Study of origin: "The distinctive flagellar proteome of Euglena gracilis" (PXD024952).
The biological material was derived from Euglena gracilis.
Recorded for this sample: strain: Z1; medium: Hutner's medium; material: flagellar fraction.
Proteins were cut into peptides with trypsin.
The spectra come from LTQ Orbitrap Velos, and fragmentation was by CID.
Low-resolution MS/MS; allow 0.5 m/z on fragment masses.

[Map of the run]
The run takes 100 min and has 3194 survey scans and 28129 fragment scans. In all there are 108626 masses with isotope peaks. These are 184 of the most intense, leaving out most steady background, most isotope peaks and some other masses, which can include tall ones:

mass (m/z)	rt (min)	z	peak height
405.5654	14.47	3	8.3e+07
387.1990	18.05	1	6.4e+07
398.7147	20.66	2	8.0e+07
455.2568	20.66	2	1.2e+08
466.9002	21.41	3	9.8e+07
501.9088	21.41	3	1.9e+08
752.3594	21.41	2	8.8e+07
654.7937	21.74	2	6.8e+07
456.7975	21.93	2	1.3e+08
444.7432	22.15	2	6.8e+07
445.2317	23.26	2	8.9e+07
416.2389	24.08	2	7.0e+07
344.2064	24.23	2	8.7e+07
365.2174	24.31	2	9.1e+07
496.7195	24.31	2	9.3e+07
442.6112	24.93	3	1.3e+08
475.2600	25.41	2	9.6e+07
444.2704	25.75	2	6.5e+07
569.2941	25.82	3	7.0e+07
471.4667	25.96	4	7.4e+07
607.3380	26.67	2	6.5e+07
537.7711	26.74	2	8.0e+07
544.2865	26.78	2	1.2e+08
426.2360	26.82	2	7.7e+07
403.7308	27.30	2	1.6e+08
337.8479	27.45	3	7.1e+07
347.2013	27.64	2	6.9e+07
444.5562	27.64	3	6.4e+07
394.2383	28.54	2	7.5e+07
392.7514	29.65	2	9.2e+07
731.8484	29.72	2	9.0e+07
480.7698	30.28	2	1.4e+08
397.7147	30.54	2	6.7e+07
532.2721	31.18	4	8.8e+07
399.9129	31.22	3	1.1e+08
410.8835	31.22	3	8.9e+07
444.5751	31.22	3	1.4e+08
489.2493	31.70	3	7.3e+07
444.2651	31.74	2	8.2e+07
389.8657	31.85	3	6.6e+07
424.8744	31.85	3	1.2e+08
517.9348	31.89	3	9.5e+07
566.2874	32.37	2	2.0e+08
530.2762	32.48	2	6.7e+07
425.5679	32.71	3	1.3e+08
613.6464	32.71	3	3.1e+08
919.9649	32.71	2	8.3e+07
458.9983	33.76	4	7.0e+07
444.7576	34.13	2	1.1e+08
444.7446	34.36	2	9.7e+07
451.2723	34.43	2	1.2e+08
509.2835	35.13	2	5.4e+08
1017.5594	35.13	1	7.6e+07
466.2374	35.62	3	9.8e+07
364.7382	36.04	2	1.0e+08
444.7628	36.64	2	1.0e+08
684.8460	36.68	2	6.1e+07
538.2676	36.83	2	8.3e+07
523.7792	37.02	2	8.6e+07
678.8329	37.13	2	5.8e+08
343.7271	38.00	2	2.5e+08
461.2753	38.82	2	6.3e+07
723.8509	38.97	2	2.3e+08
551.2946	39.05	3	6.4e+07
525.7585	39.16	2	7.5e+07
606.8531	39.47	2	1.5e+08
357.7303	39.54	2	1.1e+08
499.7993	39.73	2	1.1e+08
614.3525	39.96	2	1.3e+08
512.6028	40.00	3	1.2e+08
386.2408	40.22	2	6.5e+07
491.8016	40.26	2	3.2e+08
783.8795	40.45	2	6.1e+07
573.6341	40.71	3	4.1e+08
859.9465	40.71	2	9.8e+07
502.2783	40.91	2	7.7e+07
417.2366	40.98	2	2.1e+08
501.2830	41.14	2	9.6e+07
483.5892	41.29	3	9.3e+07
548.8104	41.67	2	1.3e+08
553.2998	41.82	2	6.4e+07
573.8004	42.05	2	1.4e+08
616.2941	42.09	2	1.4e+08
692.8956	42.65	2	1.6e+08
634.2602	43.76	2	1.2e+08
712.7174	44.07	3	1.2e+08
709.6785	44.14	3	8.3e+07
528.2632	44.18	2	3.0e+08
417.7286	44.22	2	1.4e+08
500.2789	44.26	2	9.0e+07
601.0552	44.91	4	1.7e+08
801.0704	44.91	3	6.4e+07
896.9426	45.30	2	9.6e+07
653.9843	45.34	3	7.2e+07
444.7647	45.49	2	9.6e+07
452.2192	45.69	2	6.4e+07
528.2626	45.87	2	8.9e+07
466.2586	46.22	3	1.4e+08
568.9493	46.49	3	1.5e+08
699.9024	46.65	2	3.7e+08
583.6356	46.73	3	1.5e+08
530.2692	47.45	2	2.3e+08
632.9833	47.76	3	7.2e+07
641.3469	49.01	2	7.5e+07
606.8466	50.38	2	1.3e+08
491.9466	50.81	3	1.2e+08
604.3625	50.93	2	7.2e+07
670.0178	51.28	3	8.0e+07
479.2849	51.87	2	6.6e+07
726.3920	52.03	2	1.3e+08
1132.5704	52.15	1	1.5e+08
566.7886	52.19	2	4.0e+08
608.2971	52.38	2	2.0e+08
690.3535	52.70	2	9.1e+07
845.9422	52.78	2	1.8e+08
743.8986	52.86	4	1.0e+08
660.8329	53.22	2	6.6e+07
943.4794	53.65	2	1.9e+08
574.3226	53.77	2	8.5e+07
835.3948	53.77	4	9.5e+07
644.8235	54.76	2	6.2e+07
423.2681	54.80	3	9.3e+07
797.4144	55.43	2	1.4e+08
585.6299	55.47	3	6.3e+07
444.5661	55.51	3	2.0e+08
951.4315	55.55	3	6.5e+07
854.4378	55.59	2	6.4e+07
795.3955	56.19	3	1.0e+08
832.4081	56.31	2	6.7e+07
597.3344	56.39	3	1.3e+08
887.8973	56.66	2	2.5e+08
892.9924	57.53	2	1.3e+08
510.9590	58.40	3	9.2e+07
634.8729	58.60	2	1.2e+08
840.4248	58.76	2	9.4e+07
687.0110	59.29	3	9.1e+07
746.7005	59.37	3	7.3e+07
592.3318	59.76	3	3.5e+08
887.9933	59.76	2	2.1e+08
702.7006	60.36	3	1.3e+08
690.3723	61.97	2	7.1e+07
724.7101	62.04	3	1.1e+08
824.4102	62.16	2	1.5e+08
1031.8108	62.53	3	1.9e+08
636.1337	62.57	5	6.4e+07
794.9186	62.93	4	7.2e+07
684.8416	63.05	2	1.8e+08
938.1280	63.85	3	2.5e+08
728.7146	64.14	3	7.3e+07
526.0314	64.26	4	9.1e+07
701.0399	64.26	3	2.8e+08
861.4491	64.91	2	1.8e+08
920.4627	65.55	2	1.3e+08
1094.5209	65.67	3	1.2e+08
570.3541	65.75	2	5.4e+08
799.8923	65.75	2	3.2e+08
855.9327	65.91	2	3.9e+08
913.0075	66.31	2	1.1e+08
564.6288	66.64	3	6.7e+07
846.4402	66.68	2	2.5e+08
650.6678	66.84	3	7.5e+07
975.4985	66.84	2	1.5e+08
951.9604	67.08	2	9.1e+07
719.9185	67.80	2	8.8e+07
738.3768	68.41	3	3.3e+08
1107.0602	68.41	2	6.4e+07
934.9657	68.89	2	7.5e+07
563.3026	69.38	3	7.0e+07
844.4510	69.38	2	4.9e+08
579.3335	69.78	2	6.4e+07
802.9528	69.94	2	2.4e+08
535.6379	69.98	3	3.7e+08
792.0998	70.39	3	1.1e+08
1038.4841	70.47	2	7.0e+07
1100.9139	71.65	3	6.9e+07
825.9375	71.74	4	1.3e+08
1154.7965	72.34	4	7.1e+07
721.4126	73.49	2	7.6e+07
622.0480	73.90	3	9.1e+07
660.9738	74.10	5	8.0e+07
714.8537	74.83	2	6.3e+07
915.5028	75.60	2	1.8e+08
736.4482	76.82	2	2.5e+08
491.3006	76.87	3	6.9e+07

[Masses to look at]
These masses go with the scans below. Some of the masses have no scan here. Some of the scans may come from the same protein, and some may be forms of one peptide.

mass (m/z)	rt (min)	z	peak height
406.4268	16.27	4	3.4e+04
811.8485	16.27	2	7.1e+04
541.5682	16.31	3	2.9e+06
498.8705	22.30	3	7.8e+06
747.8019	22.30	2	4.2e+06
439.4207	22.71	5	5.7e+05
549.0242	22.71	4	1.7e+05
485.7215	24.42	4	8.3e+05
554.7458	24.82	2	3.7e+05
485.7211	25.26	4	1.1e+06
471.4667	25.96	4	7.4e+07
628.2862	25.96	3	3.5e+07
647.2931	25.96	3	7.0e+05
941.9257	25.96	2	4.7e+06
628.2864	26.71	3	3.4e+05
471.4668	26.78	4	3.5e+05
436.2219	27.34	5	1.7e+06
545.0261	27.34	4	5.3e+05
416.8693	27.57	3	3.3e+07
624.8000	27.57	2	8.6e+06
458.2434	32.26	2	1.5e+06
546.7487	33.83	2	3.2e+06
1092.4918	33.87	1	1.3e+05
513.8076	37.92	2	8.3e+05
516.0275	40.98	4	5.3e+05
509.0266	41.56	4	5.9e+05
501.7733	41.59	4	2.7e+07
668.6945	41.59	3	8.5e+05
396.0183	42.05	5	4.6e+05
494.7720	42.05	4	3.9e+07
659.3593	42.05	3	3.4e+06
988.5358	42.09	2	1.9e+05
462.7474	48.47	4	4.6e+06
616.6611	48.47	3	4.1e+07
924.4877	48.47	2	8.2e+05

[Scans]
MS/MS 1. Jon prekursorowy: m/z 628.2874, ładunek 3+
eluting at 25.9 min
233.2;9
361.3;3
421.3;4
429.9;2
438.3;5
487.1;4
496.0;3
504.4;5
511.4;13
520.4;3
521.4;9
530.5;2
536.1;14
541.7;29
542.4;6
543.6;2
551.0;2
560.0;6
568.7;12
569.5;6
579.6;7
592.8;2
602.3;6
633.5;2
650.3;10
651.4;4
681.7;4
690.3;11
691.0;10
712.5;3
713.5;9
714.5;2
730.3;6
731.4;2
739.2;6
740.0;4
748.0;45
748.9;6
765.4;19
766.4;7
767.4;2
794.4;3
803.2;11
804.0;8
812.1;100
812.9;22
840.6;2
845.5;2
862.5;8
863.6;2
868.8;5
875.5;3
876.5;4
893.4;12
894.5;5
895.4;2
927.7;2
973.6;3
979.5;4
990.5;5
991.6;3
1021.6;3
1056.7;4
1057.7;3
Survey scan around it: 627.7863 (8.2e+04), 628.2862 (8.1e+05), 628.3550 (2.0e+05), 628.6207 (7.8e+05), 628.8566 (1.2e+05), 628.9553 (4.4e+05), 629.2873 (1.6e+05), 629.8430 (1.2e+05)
Annotated peaks:
361.3	y2
521.4	y3
650.3	y4
765.4	y5
893.4	y6
1021.6	y7
511.4	y7++
568.7	y8++
633.5	y9++
690.3	y10++
748.0	y11++
812.1	y12++
541.7	y12+++
504.4	b4
862.5	b7
990.5	b8
496.0	b8++
875.5	y6-H2O
803.2	y12-H2O++
973.6	b8-NH3
233.2	a2
651.4	y4 isotope
766.4	y5 isotope
863.6	b7 isotope
894.5	y6 isotope
991.6	b8 isotope
Best hit: FIKDNEDKQDEC[Carbamidomethyl]WR, very high
Source protein: Paraflagellar rod protein PR40 (O81156, Euglena gracilis)

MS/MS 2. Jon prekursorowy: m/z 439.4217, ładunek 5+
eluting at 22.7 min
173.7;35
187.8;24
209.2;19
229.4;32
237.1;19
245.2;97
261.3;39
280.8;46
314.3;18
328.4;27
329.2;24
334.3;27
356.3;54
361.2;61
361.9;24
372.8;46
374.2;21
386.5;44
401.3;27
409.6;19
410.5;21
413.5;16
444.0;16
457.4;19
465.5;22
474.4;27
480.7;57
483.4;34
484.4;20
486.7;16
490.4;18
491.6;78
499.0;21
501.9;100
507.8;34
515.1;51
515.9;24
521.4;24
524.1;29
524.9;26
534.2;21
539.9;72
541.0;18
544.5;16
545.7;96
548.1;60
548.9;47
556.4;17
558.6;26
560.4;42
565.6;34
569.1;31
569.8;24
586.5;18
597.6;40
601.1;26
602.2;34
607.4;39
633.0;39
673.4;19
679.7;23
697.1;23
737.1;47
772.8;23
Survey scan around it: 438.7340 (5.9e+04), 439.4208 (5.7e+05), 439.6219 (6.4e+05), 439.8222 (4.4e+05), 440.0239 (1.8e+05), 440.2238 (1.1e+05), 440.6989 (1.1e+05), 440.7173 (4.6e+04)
Annotated peaks:
521.4	y4
539.9	y9++
597.6	y10++
633.0	y11++
697.1	y12++
507.8	y13+++
569.1	y15+++
607.4	y16+++
237.1	b2
374.2	b3
187.8	b3++
245.2	b4++
560.4	b5
280.8	b5++
673.4	b6
401.3	b7++
465.5	b8++
372.8	b10+++
679.7	b12++
737.1	b13++
772.8	b14++
209.2	a2
558.6	b10++ or b15+++
Best hit: HVHDAIQKADLEDAEAM[Oxidation]KR, very high
Source protein: Paraflagellar rod protein PR40 (O81156, Euglena gracilis)

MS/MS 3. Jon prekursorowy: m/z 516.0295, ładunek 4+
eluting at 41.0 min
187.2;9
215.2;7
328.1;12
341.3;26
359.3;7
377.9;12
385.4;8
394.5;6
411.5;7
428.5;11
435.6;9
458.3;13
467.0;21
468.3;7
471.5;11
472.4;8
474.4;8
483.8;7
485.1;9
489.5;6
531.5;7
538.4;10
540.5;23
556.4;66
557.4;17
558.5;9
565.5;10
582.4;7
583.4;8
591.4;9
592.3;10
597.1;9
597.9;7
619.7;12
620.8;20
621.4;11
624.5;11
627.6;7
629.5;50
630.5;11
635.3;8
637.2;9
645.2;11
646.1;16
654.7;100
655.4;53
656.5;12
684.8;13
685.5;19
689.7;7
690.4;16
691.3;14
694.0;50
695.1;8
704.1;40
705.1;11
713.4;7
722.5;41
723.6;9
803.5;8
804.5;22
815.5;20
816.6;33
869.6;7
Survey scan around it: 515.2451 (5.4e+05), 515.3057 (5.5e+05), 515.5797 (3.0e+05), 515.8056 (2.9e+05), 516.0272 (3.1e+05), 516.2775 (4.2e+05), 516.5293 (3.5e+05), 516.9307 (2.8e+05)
Annotated peaks:
341.3	y2
556.4	y4
869.6	y7
565.5	y9++
629.5	y10++
804.5	b6
467.0	b7++
540.5	b8++
597.1	b9++
654.7	b10++
704.1	b11++
538.4	y4-H2O
557.4	y4 isotope
Best hit: RKVEYQQFLDVVSQH[Carbamidomethyl]K, moderate
Source protein: Paraflagellar rod protein PR40 (O81156, Euglena gracilis), if the peptide is right

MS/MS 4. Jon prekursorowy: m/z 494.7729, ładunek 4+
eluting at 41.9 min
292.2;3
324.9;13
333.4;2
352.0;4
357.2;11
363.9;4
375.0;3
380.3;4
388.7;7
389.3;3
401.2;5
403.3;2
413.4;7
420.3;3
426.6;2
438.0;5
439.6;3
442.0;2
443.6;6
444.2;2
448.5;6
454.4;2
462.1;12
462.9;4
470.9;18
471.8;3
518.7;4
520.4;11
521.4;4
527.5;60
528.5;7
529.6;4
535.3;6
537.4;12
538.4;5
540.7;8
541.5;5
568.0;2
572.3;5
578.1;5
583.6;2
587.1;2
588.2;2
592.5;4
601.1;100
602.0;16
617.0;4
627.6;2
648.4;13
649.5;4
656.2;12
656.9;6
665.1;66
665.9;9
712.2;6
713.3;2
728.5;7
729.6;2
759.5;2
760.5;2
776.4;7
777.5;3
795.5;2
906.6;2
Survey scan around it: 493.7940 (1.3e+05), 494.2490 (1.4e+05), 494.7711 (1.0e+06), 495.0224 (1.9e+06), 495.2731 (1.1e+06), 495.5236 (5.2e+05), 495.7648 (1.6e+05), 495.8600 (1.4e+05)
Annotated peaks:
470.9	y8++
527.5	y9++
601.1	y10++
665.1	y11++
357.2	b3
520.4	b4
648.4	b5
324.9	b5++
776.4	b6
759.5	b6-NH3
462.1	y8-H2O++ or b7++
521.4	b4 isotope
649.5	b5 isotope
777.5	b6 isotope
Best hit: KVEYQQFLDVVSQHKK, very high
Source protein: Paraflagellar rod protein PR40 (O81156, Euglena gracilis)

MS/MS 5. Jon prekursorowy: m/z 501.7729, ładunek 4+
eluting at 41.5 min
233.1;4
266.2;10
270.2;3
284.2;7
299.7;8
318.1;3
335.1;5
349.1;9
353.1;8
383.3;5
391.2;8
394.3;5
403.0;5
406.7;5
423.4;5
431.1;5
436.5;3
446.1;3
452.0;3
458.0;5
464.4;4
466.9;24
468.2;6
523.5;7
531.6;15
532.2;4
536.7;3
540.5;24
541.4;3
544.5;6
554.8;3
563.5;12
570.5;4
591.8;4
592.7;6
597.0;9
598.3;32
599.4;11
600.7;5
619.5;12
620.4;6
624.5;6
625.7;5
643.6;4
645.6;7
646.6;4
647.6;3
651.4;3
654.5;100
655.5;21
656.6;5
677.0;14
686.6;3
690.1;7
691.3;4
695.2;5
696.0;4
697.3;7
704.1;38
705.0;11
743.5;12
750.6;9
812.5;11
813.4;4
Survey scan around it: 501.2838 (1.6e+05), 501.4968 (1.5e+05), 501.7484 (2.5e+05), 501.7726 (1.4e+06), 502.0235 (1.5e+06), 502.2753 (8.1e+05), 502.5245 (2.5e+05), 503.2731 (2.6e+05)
Annotated peaks:
284.2	y2
598.3	y5
697.3	y6
812.5	y7
466.9	b7++
540.5	b8++
597.0	b9++
654.5	b10++
704.1	b11++
266.2	y2-H2O
599.4	y5 isotope
813.4	y7 isotope
Best hit: RKVEYQQFLDVVSQHK, very high
Source protein: Paraflagellar rod protein PR40 (O81156, Euglena gracilis)

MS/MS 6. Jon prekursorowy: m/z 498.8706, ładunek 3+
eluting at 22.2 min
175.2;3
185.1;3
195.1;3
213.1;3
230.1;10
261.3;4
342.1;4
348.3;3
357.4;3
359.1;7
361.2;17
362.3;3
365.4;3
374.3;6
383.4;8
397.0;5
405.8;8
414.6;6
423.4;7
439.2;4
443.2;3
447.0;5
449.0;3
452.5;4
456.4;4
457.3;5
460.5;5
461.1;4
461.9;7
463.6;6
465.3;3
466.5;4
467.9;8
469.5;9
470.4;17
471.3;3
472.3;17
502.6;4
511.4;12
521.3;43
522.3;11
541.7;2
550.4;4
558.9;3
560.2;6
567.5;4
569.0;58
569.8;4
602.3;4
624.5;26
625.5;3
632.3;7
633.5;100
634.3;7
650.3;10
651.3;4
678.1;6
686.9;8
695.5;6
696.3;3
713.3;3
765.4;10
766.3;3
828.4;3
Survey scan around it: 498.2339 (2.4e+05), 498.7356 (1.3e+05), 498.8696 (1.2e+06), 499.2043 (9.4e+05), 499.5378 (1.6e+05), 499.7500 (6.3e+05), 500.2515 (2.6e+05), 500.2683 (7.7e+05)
Relative to scan 1, this peptide measures about 388.25 Da lighter. Shared peaks include scan 1's y2, y3, y4, y5, y7++, y8++ and y9++. Moved by the same mass: scan 1's b8 to 602.3 (b5 here).
Annotated peaks:
175.2	y1
361.2	y2
521.3	y3
650.3	y4
765.4	y5
383.4	y5++
511.4	y7++
569.0	y8++
633.5	y9++
230.1	b2
359.1	b3
602.3	b5
632.3	y4-H2O
624.5	y9-H2O++
213.1	b2-NH3
342.1	b3-NH3
362.3	y2 isotope
522.3	y3 isotope
651.3	y4 isotope
766.3	y5 isotope
Best hit: DNEDKQDEC[Carbamidomethyl]WR, very high
Source protein: Paraflagellar rod protein PR40 (O81156, Euglena gracilis)

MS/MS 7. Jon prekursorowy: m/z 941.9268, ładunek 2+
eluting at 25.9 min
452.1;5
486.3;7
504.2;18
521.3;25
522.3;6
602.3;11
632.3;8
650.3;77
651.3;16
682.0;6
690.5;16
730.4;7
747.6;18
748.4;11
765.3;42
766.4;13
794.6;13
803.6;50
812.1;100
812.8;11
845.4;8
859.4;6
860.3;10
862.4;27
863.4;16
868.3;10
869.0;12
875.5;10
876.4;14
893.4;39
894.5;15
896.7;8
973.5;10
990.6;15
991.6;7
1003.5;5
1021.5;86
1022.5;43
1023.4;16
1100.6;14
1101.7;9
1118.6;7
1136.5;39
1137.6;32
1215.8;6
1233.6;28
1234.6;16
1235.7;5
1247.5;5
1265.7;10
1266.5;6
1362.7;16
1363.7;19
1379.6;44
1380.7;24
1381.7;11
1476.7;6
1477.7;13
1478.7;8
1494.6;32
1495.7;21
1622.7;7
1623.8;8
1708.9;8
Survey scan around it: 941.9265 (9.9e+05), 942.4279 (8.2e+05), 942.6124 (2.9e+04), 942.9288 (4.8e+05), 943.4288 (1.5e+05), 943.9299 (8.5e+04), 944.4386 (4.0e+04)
Same neutral mass as scan 1, in a different charge state and at about the same time. Recurring here: that scan's b8, y3, y4, y5, y6, y7, y10++ and y12++.
Annotated peaks:
521.3	y3
650.3	y4
765.3	y5
893.4	y6
1021.5	y7
1136.5	y8
1265.7	y9
1379.6	y10
690.5	y10++
1494.6	y11
1622.7	y12
812.1	y12++
868.3	y13++
862.4	b7
990.6	b8
1118.6	b9
1233.6	b10
1362.7	b11
1708.9	b13
632.3	y4-H2O
875.5	y6-H2O
876.4	y6-NH3
1003.5	y7-H2O
1247.5	y9-H2O
1476.7	y11-H2O
1477.7	y11-NH3
859.4	y13-H2O++
486.3	b4-H2O
730.4	b6-NH3
845.4	b7-NH3
973.5	b8-NH3
1100.6	b9-H2O
504.2	b4 or y3-NH3
747.6	b6 or y11++
522.3	y3 isotope
651.3	y4 isotope
766.4	y5 isotope
863.4	b7 isotope
894.5	y6 isotope
991.6	b8 isotope
1022.5	y7 isotope
1101.7	b9-H2O isotope
1137.6	y8 isotope
1234.6	b10 isotope
1266.5	y9 isotope
1380.7	y10 isotope
1478.7	y11-NH3 isotope
1495.7	y11 isotope
1623.8	y12 isotope
Best hit: FIKDNEDKQDEC[Carbamidomethyl]WR, very high
Source protein: Paraflagellar rod protein PR40 (O81156, Euglena gracilis)

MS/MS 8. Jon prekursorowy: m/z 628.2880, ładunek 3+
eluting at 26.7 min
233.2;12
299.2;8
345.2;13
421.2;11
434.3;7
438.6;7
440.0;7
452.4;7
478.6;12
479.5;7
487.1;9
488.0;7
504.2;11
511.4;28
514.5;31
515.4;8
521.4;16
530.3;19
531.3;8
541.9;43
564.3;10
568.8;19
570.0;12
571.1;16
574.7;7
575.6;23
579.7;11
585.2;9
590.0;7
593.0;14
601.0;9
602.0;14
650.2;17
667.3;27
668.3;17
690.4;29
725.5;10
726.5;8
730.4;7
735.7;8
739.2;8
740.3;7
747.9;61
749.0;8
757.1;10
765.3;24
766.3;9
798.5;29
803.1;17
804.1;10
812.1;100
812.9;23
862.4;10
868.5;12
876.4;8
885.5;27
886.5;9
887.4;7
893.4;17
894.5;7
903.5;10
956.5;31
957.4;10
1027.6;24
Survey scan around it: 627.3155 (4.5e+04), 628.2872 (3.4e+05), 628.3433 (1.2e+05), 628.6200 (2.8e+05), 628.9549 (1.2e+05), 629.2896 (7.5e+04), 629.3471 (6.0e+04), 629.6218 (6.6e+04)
The same precursor as scan 1. Shared peaks include that scan's y5, y6, y7++, y8++, y10++, y11++, y12++ and y12+++.
Annotated peaks:
521.4	y3
650.2	y4
765.3	y5
893.4	y6
511.4	y7++
568.8	y8++
690.4	y10++
747.9	y11++
812.1	y12++
541.9	y12+++
868.5	y13++
862.4	b7
876.4	y6-NH3
730.4	b6-NH3
233.2	a2
504.2	b4 or y3-NH3
766.3	y5 isotope
894.5	y6 isotope
Best hit: FIKDNEDKQDEC[Carbamidomethyl]WR, very high
Source protein: Paraflagellar rod protein PR40 (O81156, Euglena gracilis)

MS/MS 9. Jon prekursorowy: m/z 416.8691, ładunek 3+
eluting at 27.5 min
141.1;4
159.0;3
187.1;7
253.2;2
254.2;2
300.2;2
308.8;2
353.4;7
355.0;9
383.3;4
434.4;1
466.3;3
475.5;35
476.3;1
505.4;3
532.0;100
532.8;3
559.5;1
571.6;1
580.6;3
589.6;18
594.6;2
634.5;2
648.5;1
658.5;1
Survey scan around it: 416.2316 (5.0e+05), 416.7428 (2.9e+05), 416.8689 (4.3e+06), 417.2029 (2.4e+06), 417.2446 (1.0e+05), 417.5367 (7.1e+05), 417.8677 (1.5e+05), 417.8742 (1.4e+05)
Annotated peaks:
434.4	y3
505.4	y4
353.4	y6++
475.5	y8++
532.0	y9++
355.0	y9+++
589.6	y10++
187.1	b2
300.2	b3
466.3	y8-H2O++
Best hit: ADLEDAEAMKR, very high
Source protein: Paraflagellar rod protein PR40 (O81156, Euglena gracilis)

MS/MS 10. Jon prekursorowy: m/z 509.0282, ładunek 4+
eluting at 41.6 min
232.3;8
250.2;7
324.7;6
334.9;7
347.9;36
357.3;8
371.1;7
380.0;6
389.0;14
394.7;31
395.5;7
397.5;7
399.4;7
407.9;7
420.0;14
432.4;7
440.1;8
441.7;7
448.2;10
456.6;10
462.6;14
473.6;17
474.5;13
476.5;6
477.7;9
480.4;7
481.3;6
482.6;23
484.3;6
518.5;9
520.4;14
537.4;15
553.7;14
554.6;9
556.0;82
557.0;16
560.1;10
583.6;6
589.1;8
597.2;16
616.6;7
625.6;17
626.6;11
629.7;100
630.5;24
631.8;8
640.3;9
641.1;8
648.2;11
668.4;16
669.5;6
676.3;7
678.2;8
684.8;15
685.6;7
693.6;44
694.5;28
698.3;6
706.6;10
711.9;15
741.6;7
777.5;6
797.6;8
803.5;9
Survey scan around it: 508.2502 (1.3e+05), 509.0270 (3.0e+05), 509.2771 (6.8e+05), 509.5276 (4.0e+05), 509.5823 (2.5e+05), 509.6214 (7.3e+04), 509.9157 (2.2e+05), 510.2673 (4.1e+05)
Relative to scan 4, this peptide measures about 57.02 Da heavier. Recurring here: that scan's b3, b4, b5 and b5++. Moved by the same mass, divided by the ion's charge: that scan's y9++ to 556.0, y11++ to 693.6.
Annotated peaks:
597.2	y4
556.0	y9++
693.6	y11++
357.3	b3
520.4	b4
648.2	b5
324.7	b5++
389.0	b6++
629.7	y10++ or b15+++
Best hit: KVEYQQFLDVVSQH[Carbamidomethyl]KK, low; else KVEYQQFLDVVSQHK[Carbamidomethyl]K, very low
The doubt is over which residue is modified.
Source protein: Paraflagellar rod protein PR40 (O81156, Euglena gracilis), if the peptide is right

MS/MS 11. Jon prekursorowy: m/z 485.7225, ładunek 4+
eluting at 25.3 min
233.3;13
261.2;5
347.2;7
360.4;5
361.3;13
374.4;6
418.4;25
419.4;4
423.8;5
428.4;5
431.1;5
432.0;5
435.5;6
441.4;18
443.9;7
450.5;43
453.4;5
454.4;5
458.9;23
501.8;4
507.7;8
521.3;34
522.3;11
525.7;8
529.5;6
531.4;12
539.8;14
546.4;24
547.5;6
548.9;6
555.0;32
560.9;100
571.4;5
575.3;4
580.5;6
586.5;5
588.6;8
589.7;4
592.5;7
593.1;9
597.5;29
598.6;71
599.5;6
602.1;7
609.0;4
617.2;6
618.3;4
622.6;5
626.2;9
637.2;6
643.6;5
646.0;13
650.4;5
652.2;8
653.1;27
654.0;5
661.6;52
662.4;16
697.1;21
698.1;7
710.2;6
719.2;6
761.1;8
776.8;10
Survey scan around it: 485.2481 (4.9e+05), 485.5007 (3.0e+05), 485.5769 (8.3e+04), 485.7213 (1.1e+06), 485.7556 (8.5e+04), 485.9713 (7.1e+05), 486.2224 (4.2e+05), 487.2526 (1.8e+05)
Annotated peaks:
521.3	y3
650.4	y4
539.8	y7++
597.5	y8++
661.6	y9++
776.8	y11++
560.9	y12+++
598.6	y13+++
646.0	b10++
233.3	a2
361.3	y2 or a3
522.3	y3 isotope
Best hit: FIKDNEDKQD[Carbamidomethyl]EC[Carbamidomethyl]WR, low; else FIKDNEDK[Carbamidomethyl]QDEC[Carbamidomethyl]WR, very low; else FIKDNEDKQDE[Carbamidomethyl]C[Carbamidomethyl]WR, very low; else FIKDNED[Carbamidomethyl]KQDEC[Carbamidomethyl]WR, very low
The doubt is over which residue is modified.
Source protein: Paraflagellar rod protein PR40 (O81156, Euglena gracilis), if the peptide is right

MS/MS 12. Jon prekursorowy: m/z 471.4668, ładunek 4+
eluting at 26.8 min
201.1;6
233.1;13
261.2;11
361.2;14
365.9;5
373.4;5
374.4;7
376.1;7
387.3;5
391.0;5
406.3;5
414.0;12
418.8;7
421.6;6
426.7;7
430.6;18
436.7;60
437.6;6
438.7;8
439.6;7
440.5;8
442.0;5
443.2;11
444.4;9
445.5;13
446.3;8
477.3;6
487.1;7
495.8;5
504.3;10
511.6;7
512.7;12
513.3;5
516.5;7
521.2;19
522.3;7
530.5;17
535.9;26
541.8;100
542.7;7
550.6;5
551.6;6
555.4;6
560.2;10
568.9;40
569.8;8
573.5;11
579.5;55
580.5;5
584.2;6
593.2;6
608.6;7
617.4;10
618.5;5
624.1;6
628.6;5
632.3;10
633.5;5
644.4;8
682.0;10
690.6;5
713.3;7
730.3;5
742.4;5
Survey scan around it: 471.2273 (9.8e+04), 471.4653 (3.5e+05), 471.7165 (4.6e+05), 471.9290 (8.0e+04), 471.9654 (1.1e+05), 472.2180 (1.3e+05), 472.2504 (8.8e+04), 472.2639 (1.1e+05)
The same neutral mass as scan 1, in a different charge state. Shared peaks include that scan's b4, y2, y3, y8++ and y12+++.
Annotated peaks:
361.2	y2
521.2	y3
568.9	y8++
541.8	y12+++
579.5	y13+++
261.2	b2
504.3	b4
617.4	b10++
682.0	b11++
632.3	y4-H2O
233.1	a2
522.3	y3 isotope
Best hit: FIKDNEDKQDEC[Carbamidomethyl]WR, very high
Source protein: Paraflagellar rod protein PR40 (O81156, Euglena gracilis)

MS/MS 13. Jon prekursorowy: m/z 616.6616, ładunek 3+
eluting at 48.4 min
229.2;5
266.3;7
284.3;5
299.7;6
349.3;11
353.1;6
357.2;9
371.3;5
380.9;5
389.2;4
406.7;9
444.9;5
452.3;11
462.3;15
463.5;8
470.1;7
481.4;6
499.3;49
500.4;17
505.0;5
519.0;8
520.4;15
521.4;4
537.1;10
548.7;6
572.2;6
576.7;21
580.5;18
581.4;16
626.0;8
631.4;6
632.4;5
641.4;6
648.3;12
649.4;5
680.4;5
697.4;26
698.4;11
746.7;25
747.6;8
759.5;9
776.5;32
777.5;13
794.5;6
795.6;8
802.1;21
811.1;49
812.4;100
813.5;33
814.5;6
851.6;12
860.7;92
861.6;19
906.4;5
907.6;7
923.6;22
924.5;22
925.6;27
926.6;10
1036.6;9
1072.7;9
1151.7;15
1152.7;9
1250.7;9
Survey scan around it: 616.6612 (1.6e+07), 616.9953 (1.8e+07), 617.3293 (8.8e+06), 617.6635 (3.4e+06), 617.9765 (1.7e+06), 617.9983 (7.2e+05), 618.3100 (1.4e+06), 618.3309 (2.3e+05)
Against scan 4, the neutral mass is about 128.10 Da lighter. The peaks in common include that scan's b3, b4, b5 and b6. Moved by the same mass, divided by the ion's charge: scan 4's y8++ to 406.7 (y7++ here), y10++ to 537.1 (y9++ here).
Annotated peaks:
284.3	y2
499.3	y4
299.7	y5++
697.4	y6
349.3	y6++
812.4	y7
406.7	y7++
925.6	y8
1072.7	y9
537.1	y9++
746.7	y12++
811.1	y13++
860.7	y14++
357.2	b3
520.4	b4
648.3	b5
776.5	b6
923.6	b7
462.3	b7++
1036.6	b8
519.0	b8++
1151.7	b9
576.7	b9++
1250.7	b10
626.0	b10++
266.3	y2-H2O
481.4	y4-H2O
580.5	y5-H2O
680.4	y6-NH3
794.5	y7-H2O
907.6	y8-H2O
802.1	y13-H2O++
631.4	b5-NH3
759.5	b6-NH3
851.6	b14++ or y14-H2O++
500.4	y4 isotope
521.4	b4 isotope
649.4	b5 isotope
698.4	y6 isotope
777.5	b6 isotope
813.5	y7 isotope
926.6	y8 isotope
1152.7	b9 isotope
Best hit: KVEYQQFLDVVSQHK, very high
Source protein: Paraflagellar rod protein PR40 (O81156, Euglena gracilis)

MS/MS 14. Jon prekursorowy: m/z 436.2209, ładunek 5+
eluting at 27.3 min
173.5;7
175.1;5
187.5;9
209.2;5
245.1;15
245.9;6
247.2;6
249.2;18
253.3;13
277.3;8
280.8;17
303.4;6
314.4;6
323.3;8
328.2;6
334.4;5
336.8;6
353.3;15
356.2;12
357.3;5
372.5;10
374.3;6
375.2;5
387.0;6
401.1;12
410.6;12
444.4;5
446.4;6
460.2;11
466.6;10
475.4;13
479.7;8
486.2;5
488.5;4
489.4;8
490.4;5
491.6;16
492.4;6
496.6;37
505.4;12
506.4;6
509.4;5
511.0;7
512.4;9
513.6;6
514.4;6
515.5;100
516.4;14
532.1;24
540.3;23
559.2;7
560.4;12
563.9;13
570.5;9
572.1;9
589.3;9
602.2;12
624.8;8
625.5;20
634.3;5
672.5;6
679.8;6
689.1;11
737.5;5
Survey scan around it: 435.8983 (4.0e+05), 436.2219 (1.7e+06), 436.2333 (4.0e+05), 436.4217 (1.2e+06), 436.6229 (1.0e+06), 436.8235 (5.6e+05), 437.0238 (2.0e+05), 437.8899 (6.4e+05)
Relative to scan 2, this peptide measures about 16.00 Da lighter. Shared peaks include that scan's b3, b4++, b5 and b5++. Shifted by that mass, divided by the ion's charge: that scan's y4 to 505.4, y9++ to 532.1, y10++ to 589.3, y11++ to 624.8, y12++ to 689.1.
Annotated peaks:
175.1	y1
303.4	y2
505.4	y4
253.3	y4++
634.3	y5
353.3	y6++
475.4	y8++
532.1	y9++
589.3	y10++
624.8	y11++
689.1	y12++
540.3	y14+++
563.9	y15+++
602.2	y16+++
374.3	b3
245.1	b4++
560.4	b5
280.8	b5++
515.5	b14+++
356.2	b3-H2O
209.2	a2
Best hit: HVHDAIQKADLEDAEAMKR, very high
Source protein: Paraflagellar rod protein PR40 (O81156, Euglena gracilis)

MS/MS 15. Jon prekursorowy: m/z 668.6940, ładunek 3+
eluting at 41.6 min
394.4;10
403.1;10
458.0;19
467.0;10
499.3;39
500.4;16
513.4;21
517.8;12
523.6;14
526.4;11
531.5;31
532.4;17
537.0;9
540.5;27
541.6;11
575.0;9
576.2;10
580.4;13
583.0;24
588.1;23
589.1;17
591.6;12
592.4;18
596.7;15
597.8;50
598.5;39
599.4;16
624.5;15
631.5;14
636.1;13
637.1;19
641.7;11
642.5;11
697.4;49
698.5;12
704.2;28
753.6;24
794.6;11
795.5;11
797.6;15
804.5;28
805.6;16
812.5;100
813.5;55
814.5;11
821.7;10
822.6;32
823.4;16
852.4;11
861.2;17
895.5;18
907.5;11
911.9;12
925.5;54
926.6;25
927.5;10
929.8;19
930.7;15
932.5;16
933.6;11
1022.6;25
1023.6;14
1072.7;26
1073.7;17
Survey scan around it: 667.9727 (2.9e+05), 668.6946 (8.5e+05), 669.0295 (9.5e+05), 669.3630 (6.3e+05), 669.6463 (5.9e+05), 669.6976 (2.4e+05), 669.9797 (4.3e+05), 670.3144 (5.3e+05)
Same neutral mass as scan 5, at another charge and at about the same time. The peaks in common include scan 5's b7++, b8++, b11++, y5, y6 and y7.
Annotated peaks:
499.3	y4
598.5	y5
697.4	y6
812.5	y7
925.5	y8
1072.7	y9
537.0	y9++
513.4	b4
804.5	b6
932.5	b7
467.0	b7++
540.5	b8++
704.2	b11++
753.6	b12++
861.2	b14++
929.8	b15++
580.4	y5-H2O
500.4	y4 isotope
599.4	y5 isotope
698.5	y6 isotope
805.6	b6 isotope
813.5	y7 isotope
926.6	y8 isotope
933.6	b7 isotope
1073.7	y9 isotope
Best hit: RKVEYQQFLDVVSQHK, very high
Source protein: Paraflagellar rod protein PR40 (O81156, Euglena gracilis)

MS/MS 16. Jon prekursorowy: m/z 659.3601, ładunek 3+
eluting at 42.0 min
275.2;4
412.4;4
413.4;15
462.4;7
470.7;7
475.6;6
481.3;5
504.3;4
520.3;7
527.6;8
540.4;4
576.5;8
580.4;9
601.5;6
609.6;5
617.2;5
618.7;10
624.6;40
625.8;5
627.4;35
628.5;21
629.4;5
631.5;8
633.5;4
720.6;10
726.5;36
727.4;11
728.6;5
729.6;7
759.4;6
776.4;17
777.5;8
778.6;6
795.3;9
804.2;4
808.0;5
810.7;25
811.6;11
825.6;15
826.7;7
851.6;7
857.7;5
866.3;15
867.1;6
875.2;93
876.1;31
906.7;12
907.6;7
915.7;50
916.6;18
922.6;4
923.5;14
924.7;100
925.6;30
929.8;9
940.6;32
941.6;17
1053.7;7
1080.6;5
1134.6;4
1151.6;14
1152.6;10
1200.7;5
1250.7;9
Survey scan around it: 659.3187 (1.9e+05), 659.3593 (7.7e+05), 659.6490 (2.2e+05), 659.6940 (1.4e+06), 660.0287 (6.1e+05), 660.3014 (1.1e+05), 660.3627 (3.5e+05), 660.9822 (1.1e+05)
Same neutral mass as scan 4, in a different charge state and at about the same time. The peaks in common include that scan's b4, b6 and y9++.
Annotated peaks:
275.2	y2
412.4	y3
540.4	y4
627.4	y5
726.5	y6
825.6	y7
413.4	y7++
940.6	y8
1053.7	y9
527.6	y9++
1200.7	y10
810.7	y13++
875.2	y14++
924.7	y15++
520.3	b4
776.4	b6
923.5	b7
1151.6	b9
576.5	b9++
1250.7	b10
851.6	b14++
915.7	b15++
922.6	y8-H2O
759.4	b6-NH3
1134.6	b9-NH3
906.7	b15-H2O++
727.4	y6 isotope
777.5	b6 isotope
826.7	y7 isotope
941.6	y8 isotope
1152.6	b9 isotope
Best hit: KVEYQQFLDVVSQHKK, very high
Source protein: Paraflagellar rod protein PR40 (O81156, Euglena gracilis)

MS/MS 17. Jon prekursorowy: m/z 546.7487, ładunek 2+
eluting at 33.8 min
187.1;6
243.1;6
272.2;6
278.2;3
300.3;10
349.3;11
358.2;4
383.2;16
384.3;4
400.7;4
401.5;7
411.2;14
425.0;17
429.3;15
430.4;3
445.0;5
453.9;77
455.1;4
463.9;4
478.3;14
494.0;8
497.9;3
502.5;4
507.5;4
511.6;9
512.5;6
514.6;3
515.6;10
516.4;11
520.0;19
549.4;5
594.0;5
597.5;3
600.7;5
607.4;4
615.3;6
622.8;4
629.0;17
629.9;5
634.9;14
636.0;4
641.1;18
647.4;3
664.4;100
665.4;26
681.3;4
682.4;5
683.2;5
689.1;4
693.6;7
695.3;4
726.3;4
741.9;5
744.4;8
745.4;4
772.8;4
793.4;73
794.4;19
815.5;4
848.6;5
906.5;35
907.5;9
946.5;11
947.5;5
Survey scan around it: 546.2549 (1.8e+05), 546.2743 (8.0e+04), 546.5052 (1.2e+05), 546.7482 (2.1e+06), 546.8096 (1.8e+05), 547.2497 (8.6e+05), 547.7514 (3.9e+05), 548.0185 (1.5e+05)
Against scan 9, this peptide measures about 156.10 Da lighter. Recurring here: scan 9's b3. Shifted by that mass, divided by the ion's charge: that scan's y3 to 278.2 (y2 here), y4 to 349.3 (y3 here), y9++ to 453.9 (y8++ here), y10++ to 511.6 (y9++ here).
Annotated peaks:
278.2	y2
349.3	y3
478.3	y4
549.4	y5
664.4	y6
793.4	y7
906.5	y8
453.9	y8++
511.6	y9++
300.3	b3
429.3	b4
615.3	b6
744.4	b7
815.5	b8
946.5	b9
647.4	y6-NH3
411.2	b4-H2O
726.3	b7-H2O
272.2	a3
430.4	b4 isotope
665.4	y6 isotope
745.4	b7 isotope
794.4	y7 isotope
907.5	y8 isotope
947.5	b9 isotope
Best hit: ADLEDAEAMK, very high
Source protein: Paraflagellar rod protein PR40 (O81156, Euglena gracilis)

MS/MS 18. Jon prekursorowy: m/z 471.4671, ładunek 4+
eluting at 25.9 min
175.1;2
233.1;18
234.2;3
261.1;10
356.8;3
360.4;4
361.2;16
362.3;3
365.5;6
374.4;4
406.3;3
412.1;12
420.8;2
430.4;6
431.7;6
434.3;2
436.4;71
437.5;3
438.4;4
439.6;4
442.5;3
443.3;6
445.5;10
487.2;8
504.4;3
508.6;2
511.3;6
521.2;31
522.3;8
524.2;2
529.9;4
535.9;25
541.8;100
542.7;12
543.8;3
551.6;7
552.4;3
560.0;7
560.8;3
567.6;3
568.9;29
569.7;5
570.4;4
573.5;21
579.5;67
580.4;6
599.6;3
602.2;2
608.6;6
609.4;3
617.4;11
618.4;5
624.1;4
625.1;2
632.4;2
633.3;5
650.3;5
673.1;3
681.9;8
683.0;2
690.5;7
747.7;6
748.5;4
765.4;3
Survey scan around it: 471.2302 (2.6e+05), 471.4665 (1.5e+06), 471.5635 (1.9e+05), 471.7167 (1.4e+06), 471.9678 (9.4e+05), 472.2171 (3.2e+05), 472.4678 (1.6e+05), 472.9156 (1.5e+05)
Same neutral mass as scan 7, at another charge and at about the same time. Recurring here: scan 7's y3, y4 and y5.
Annotated peaks:
175.1	y1
361.2	y2
521.2	y3
650.3	y4
765.4	y5
568.9	y8++
541.8	y12+++
579.5	y13+++
261.1	b2
617.4	b10++
412.1	b10+++
233.1	a2
362.3	y2 isotope
522.3	y3 isotope
Best hit: FIKDNEDKQDEC[Carbamidomethyl]WR, very high
Source protein: Paraflagellar rod protein PR40 (O81156, Euglena gracilis)

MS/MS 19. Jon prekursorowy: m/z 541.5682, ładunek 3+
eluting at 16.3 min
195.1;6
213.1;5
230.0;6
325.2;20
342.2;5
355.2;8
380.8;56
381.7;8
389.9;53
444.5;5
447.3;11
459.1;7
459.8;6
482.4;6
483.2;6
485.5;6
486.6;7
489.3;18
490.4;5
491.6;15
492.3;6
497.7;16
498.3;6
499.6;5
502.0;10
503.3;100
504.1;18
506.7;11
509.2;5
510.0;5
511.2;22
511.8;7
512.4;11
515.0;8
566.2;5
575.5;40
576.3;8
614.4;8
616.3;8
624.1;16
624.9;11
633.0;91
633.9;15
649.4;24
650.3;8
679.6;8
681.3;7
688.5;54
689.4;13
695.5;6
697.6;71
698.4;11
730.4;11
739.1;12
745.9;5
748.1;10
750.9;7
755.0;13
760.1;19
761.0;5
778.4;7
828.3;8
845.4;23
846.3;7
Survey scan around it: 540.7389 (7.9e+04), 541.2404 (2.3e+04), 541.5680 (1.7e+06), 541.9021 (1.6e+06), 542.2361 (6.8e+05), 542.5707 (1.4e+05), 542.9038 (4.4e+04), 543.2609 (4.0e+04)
Relative to scan 6, the neutral mass is about 128.09 Da heavier. Recurring here: scan 6's b2. Shifted by that mass, divided by the ion's charge: scan 6's b5 to 730.4 (b6 here), y2 to 489.3 (y3 here), y3 to 649.4 (y4 here), y4 to 778.4 (y5 here), y5++ to 447.3 (y6++ here).
Annotated peaks:
489.3	y3
649.4	y4
325.2	y4++
778.4	y5
389.9	y5++
447.3	y6++
511.2	y7++
575.5	y8++
633.0	y9++
697.6	y10++
503.3	y11+++
230.0	b2
730.4	b6
845.4	b7
739.1	b11++
688.5	y10-H2O++
213.1	b2-NH3
490.4	y3 isotope
650.3	y4 isotope
846.3	b7 isotope
Best hit: DNEDKQDEC[Carbamidomethyl]WRK, very high
Source protein: Paraflagellar rod protein PR40 (O81156, Euglena gracilis)

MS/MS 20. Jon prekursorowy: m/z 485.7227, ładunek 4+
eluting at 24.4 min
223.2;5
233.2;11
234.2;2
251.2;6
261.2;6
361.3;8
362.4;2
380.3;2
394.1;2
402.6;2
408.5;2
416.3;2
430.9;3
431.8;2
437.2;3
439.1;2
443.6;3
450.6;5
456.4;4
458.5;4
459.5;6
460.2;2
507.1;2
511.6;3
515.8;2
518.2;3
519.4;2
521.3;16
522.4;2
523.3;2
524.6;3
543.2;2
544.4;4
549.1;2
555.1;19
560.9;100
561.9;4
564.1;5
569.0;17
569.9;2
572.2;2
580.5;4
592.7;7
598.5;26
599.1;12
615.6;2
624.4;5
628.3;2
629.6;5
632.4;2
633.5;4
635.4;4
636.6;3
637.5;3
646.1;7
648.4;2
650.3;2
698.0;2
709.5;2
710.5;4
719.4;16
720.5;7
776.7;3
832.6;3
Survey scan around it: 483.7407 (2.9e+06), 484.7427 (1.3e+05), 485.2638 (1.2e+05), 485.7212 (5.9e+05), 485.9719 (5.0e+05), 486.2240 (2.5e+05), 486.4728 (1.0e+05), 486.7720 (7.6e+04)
Compared with scan 8, this peptide measures about 57.02 Da heavier. The peaks in common include that scan's y3 and y8++. Shifted by that mass, divided by the ion's charge: scan 8's y12+++ to 560.9.
Annotated peaks:
361.3	y2
521.3	y3
569.0	y8++
560.9	y12+++
598.5	y13+++
233.2	a2
362.4	y2 isotope
522.4	y3 isotope
Best hit: FIKD[Carbamidomethyl]NEDKQDEC[Carbamidomethyl]WR, low; else FIK[Carbamidomethyl]DNEDKQDEC[Carbamidomethyl]WR, very low; else FIKDNE[Carbamidomethyl]DKQDEC[Carbamidomethyl]WR, very low
The doubt is over which residue is modified.
Source protein: Paraflagellar rod protein PR40 (O81156, Euglena gracilis), if the peptide is right

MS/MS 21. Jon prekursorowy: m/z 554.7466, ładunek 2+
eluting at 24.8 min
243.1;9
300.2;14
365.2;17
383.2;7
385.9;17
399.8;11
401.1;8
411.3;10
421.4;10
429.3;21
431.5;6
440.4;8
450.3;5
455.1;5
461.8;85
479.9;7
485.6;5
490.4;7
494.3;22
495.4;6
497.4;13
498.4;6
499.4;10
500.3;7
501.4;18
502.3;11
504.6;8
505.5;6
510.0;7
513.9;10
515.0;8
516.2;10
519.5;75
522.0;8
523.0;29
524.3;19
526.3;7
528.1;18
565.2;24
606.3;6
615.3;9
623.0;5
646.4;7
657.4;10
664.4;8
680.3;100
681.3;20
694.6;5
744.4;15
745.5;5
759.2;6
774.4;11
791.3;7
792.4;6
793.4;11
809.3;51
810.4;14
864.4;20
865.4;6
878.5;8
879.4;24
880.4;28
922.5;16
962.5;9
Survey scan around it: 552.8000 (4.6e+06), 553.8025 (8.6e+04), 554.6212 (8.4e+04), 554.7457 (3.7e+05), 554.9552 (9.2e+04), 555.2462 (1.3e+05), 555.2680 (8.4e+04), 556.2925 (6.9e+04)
Compared with scan 17, the neutral mass is about 16.00 Da heavier. Shared peaks include scan 17's b3, b4, b6 and b7. Moved by the same mass: scan 17's b9 to 962.5, y3 to 365.2, y4 to 494.3, y5 to 565.2, y6 to 680.3.
Annotated peaks:
365.2	y3
494.3	y4
565.2	y5
680.3	y6
809.3	y7
922.5	y8
461.8	y8++
519.5	y9++
300.2	b3
429.3	b4
615.3	b6
744.4	b7
962.5	b9
791.3	y7-H2O
411.3	b4-H2O
526.3	b5-H2O
401.1	a4
495.4	y4 isotope
681.3	y6 isotope
745.5	b7 isotope
810.4	y7 isotope
Best hit: ADLEDAEAM[Oxidation]K, very high
Source protein: Paraflagellar rod protein PR40 (O81156, Euglena gracilis)

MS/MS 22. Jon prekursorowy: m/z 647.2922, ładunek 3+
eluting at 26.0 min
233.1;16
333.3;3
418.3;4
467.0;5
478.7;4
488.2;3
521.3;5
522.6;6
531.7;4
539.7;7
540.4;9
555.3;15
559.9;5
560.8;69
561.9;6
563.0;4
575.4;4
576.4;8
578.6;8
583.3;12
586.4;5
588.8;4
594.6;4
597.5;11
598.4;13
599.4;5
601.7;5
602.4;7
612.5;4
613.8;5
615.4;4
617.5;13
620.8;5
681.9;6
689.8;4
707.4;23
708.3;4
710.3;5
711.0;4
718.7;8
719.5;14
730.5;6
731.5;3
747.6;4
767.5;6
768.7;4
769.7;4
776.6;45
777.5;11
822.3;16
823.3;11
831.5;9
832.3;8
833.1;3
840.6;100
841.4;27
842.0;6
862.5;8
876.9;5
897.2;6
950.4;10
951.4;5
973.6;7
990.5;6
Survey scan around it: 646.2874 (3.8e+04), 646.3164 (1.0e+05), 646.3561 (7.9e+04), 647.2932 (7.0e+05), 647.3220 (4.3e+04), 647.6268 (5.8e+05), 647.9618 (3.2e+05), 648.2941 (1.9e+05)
Annotated peaks: -
Best hit: unidentified

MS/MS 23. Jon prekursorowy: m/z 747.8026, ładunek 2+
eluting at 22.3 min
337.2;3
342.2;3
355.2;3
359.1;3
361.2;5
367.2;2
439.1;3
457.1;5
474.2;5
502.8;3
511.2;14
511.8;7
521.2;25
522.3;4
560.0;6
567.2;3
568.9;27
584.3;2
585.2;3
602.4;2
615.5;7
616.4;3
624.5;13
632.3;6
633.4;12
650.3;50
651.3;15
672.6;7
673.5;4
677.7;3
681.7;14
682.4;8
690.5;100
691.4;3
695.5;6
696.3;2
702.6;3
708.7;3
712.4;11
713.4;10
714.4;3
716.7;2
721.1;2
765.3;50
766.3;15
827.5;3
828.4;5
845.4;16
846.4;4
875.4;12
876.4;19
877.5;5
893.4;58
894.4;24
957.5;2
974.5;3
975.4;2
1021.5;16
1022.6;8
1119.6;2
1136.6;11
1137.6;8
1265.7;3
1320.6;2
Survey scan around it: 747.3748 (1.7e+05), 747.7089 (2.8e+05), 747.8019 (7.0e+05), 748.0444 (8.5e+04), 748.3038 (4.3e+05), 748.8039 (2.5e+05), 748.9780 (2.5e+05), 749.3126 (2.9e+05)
The same neutral mass as scan 6, in a different charge state and at about the same time. Recurring here: scan 6's b5, y2, y3, y4, y5, y7++, y8++ and y9++.
Annotated peaks:
361.2	y2
521.2	y3
650.3	y4
765.3	y5
893.4	y6
1021.5	y7
511.2	y7++
1136.6	y8
568.9	y8++
1265.7	y9
633.4	y9++
690.5	y10++
359.1	b3
474.2	b4
602.4	b5
845.4	b7
974.5	b8
1320.6	b10
632.3	y4-H2O
875.4	y6-H2O
876.4	y6-NH3
624.5	y9-H2O++
342.2	b3-NH3
457.1	b4-NH3
584.3	b5-H2O
585.2	b5-NH3
712.4	b6-H2O
827.5	b7-H2O
828.4	b7-NH3
522.3	y3 isotope
651.3	y4 isotope
766.3	y5 isotope
846.4	b7 isotope
877.5	y6-NH3 isotope
894.4	y6 isotope
975.4	b8 isotope
1022.6	y7 isotope
1137.6	y8 isotope
Best hit: DNEDKQDEC[Carbamidomethyl]WR, very high
Source protein: Paraflagellar rod protein PR40 (O81156, Euglena gracilis)

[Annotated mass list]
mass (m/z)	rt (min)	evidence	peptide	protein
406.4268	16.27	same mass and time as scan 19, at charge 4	DNEDKQDEC[Carbamidomethyl]WRK	Paraflagellar rod protein PR40 (O81156)
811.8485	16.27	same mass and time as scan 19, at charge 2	DNEDKQDEC[Carbamidomethyl]WRK	Paraflagellar rod protein PR40 (O81156)
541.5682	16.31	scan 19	DNEDKQDEC[Carbamidomethyl]WRK	Paraflagellar rod protein PR40 (O81156)
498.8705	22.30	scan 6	DNEDKQDEC[Carbamidomethyl]WR	Paraflagellar rod protein PR40 (O81156)
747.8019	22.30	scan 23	DNEDKQDEC[Carbamidomethyl]WR	Paraflagellar rod protein PR40 (O81156)
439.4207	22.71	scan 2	HVHDAIQKADLEDAEAM[Oxidation]KR	Paraflagellar rod protein PR40 (O81156)
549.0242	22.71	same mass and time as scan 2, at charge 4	HVHDAIQKADLEDAEAM[Oxidation]KR	Paraflagellar rod protein PR40 (O81156)
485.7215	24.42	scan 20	FIKD[Carbamidomethyl]NEDKQDEC[Carbamidomethyl]WR (uncertain)	Paraflagellar rod protein PR40 (O81156), if the peptide is right
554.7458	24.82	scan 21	ADLEDAEAM[Oxidation]K	Paraflagellar rod protein PR40 (O81156)
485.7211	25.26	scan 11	FIKDNEDKQD[Carbamidomethyl]EC[Carbamidomethyl]WR (only a guess)	Paraflagellar rod protein PR40 (O81156), if the peptide is right
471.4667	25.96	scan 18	FIKDNEDKQDEC[Carbamidomethyl]WR	Paraflagellar rod protein PR40 (O81156)
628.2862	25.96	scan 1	FIKDNEDKQDEC[Carbamidomethyl]WR	Paraflagellar rod protein PR40 (O81156)
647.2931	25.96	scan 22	no label	-
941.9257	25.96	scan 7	FIKDNEDKQDEC[Carbamidomethyl]WR	Paraflagellar rod protein PR40 (O81156)
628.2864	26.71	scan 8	FIKDNEDKQDEC[Carbamidomethyl]WR	Paraflagellar rod protein PR40 (O81156)
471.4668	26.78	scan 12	FIKDNEDKQDEC[Carbamidomethyl]WR	Paraflagellar rod protein PR40 (O81156)
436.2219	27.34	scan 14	HVHDAIQKADLEDAEAMKR	Paraflagellar rod protein PR40 (O81156)
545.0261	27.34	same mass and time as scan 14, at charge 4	HVHDAIQKADLEDAEAMKR	Paraflagellar rod protein PR40 (O81156)
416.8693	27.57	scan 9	ADLEDAEAMKR	Paraflagellar rod protein PR40 (O81156)
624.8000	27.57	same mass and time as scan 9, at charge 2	ADLEDAEAMKR	Paraflagellar rod protein PR40 (O81156)
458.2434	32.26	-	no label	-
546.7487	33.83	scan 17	ADLEDAEAMK	Paraflagellar rod protein PR40 (O81156)
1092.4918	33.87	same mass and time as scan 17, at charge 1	ADLEDAEAMK	Paraflagellar rod protein PR40 (O81156)
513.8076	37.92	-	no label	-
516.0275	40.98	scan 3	RKVEYQQFLDVVSQH[Carbamidomethyl]K (uncertain)	Paraflagellar rod protein PR40 (O81156), if the peptide is right
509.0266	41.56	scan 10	KVEYQQFLDVVSQH[Carbamidomethyl]KK (uncertain)	Paraflagellar rod protein PR40 (O81156), if the peptide is right
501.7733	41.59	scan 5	RKVEYQQFLDVVSQHK	Paraflagellar rod protein PR40 (O81156)
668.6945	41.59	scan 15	RKVEYQQFLDVVSQHK	Paraflagellar rod protein PR40 (O81156)
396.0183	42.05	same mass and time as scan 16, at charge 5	KVEYQQFLDVVSQHKK	Paraflagellar rod protein PR40 (O81156)
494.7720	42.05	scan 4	KVEYQQFLDVVSQHKK	Paraflagellar rod protein PR40 (O81156)
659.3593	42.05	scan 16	KVEYQQFLDVVSQHKK	Paraflagellar rod protein PR40 (O81156)
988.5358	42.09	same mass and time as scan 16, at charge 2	KVEYQQFLDVVSQHKK	Paraflagellar rod protein PR40 (O81156)
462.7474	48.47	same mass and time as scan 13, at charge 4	KVEYQQFLDVVSQHK	Paraflagellar rod protein PR40 (O81156)
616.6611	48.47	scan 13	KVEYQQFLDVVSQHK	Paraflagellar rod protein PR40 (O81156)
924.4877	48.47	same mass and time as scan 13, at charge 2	KVEYQQFLDVVSQHK	Paraflagellar rod protein PR40 (O81156)

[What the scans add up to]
- Scans 1, 2, 4, 5, 6, 7, 8, 9, 12, 13, 14, 15, 16, 17, 18, 19, 21 and 23: 9 peptides of Paraflagellar rod protein PR40 (O81156, Euglena gracilis). These scans cover residues 28-46, 57-71 and 103-119 of its 330 residues. Scans 3, 10, 11 and 20 may belong here too.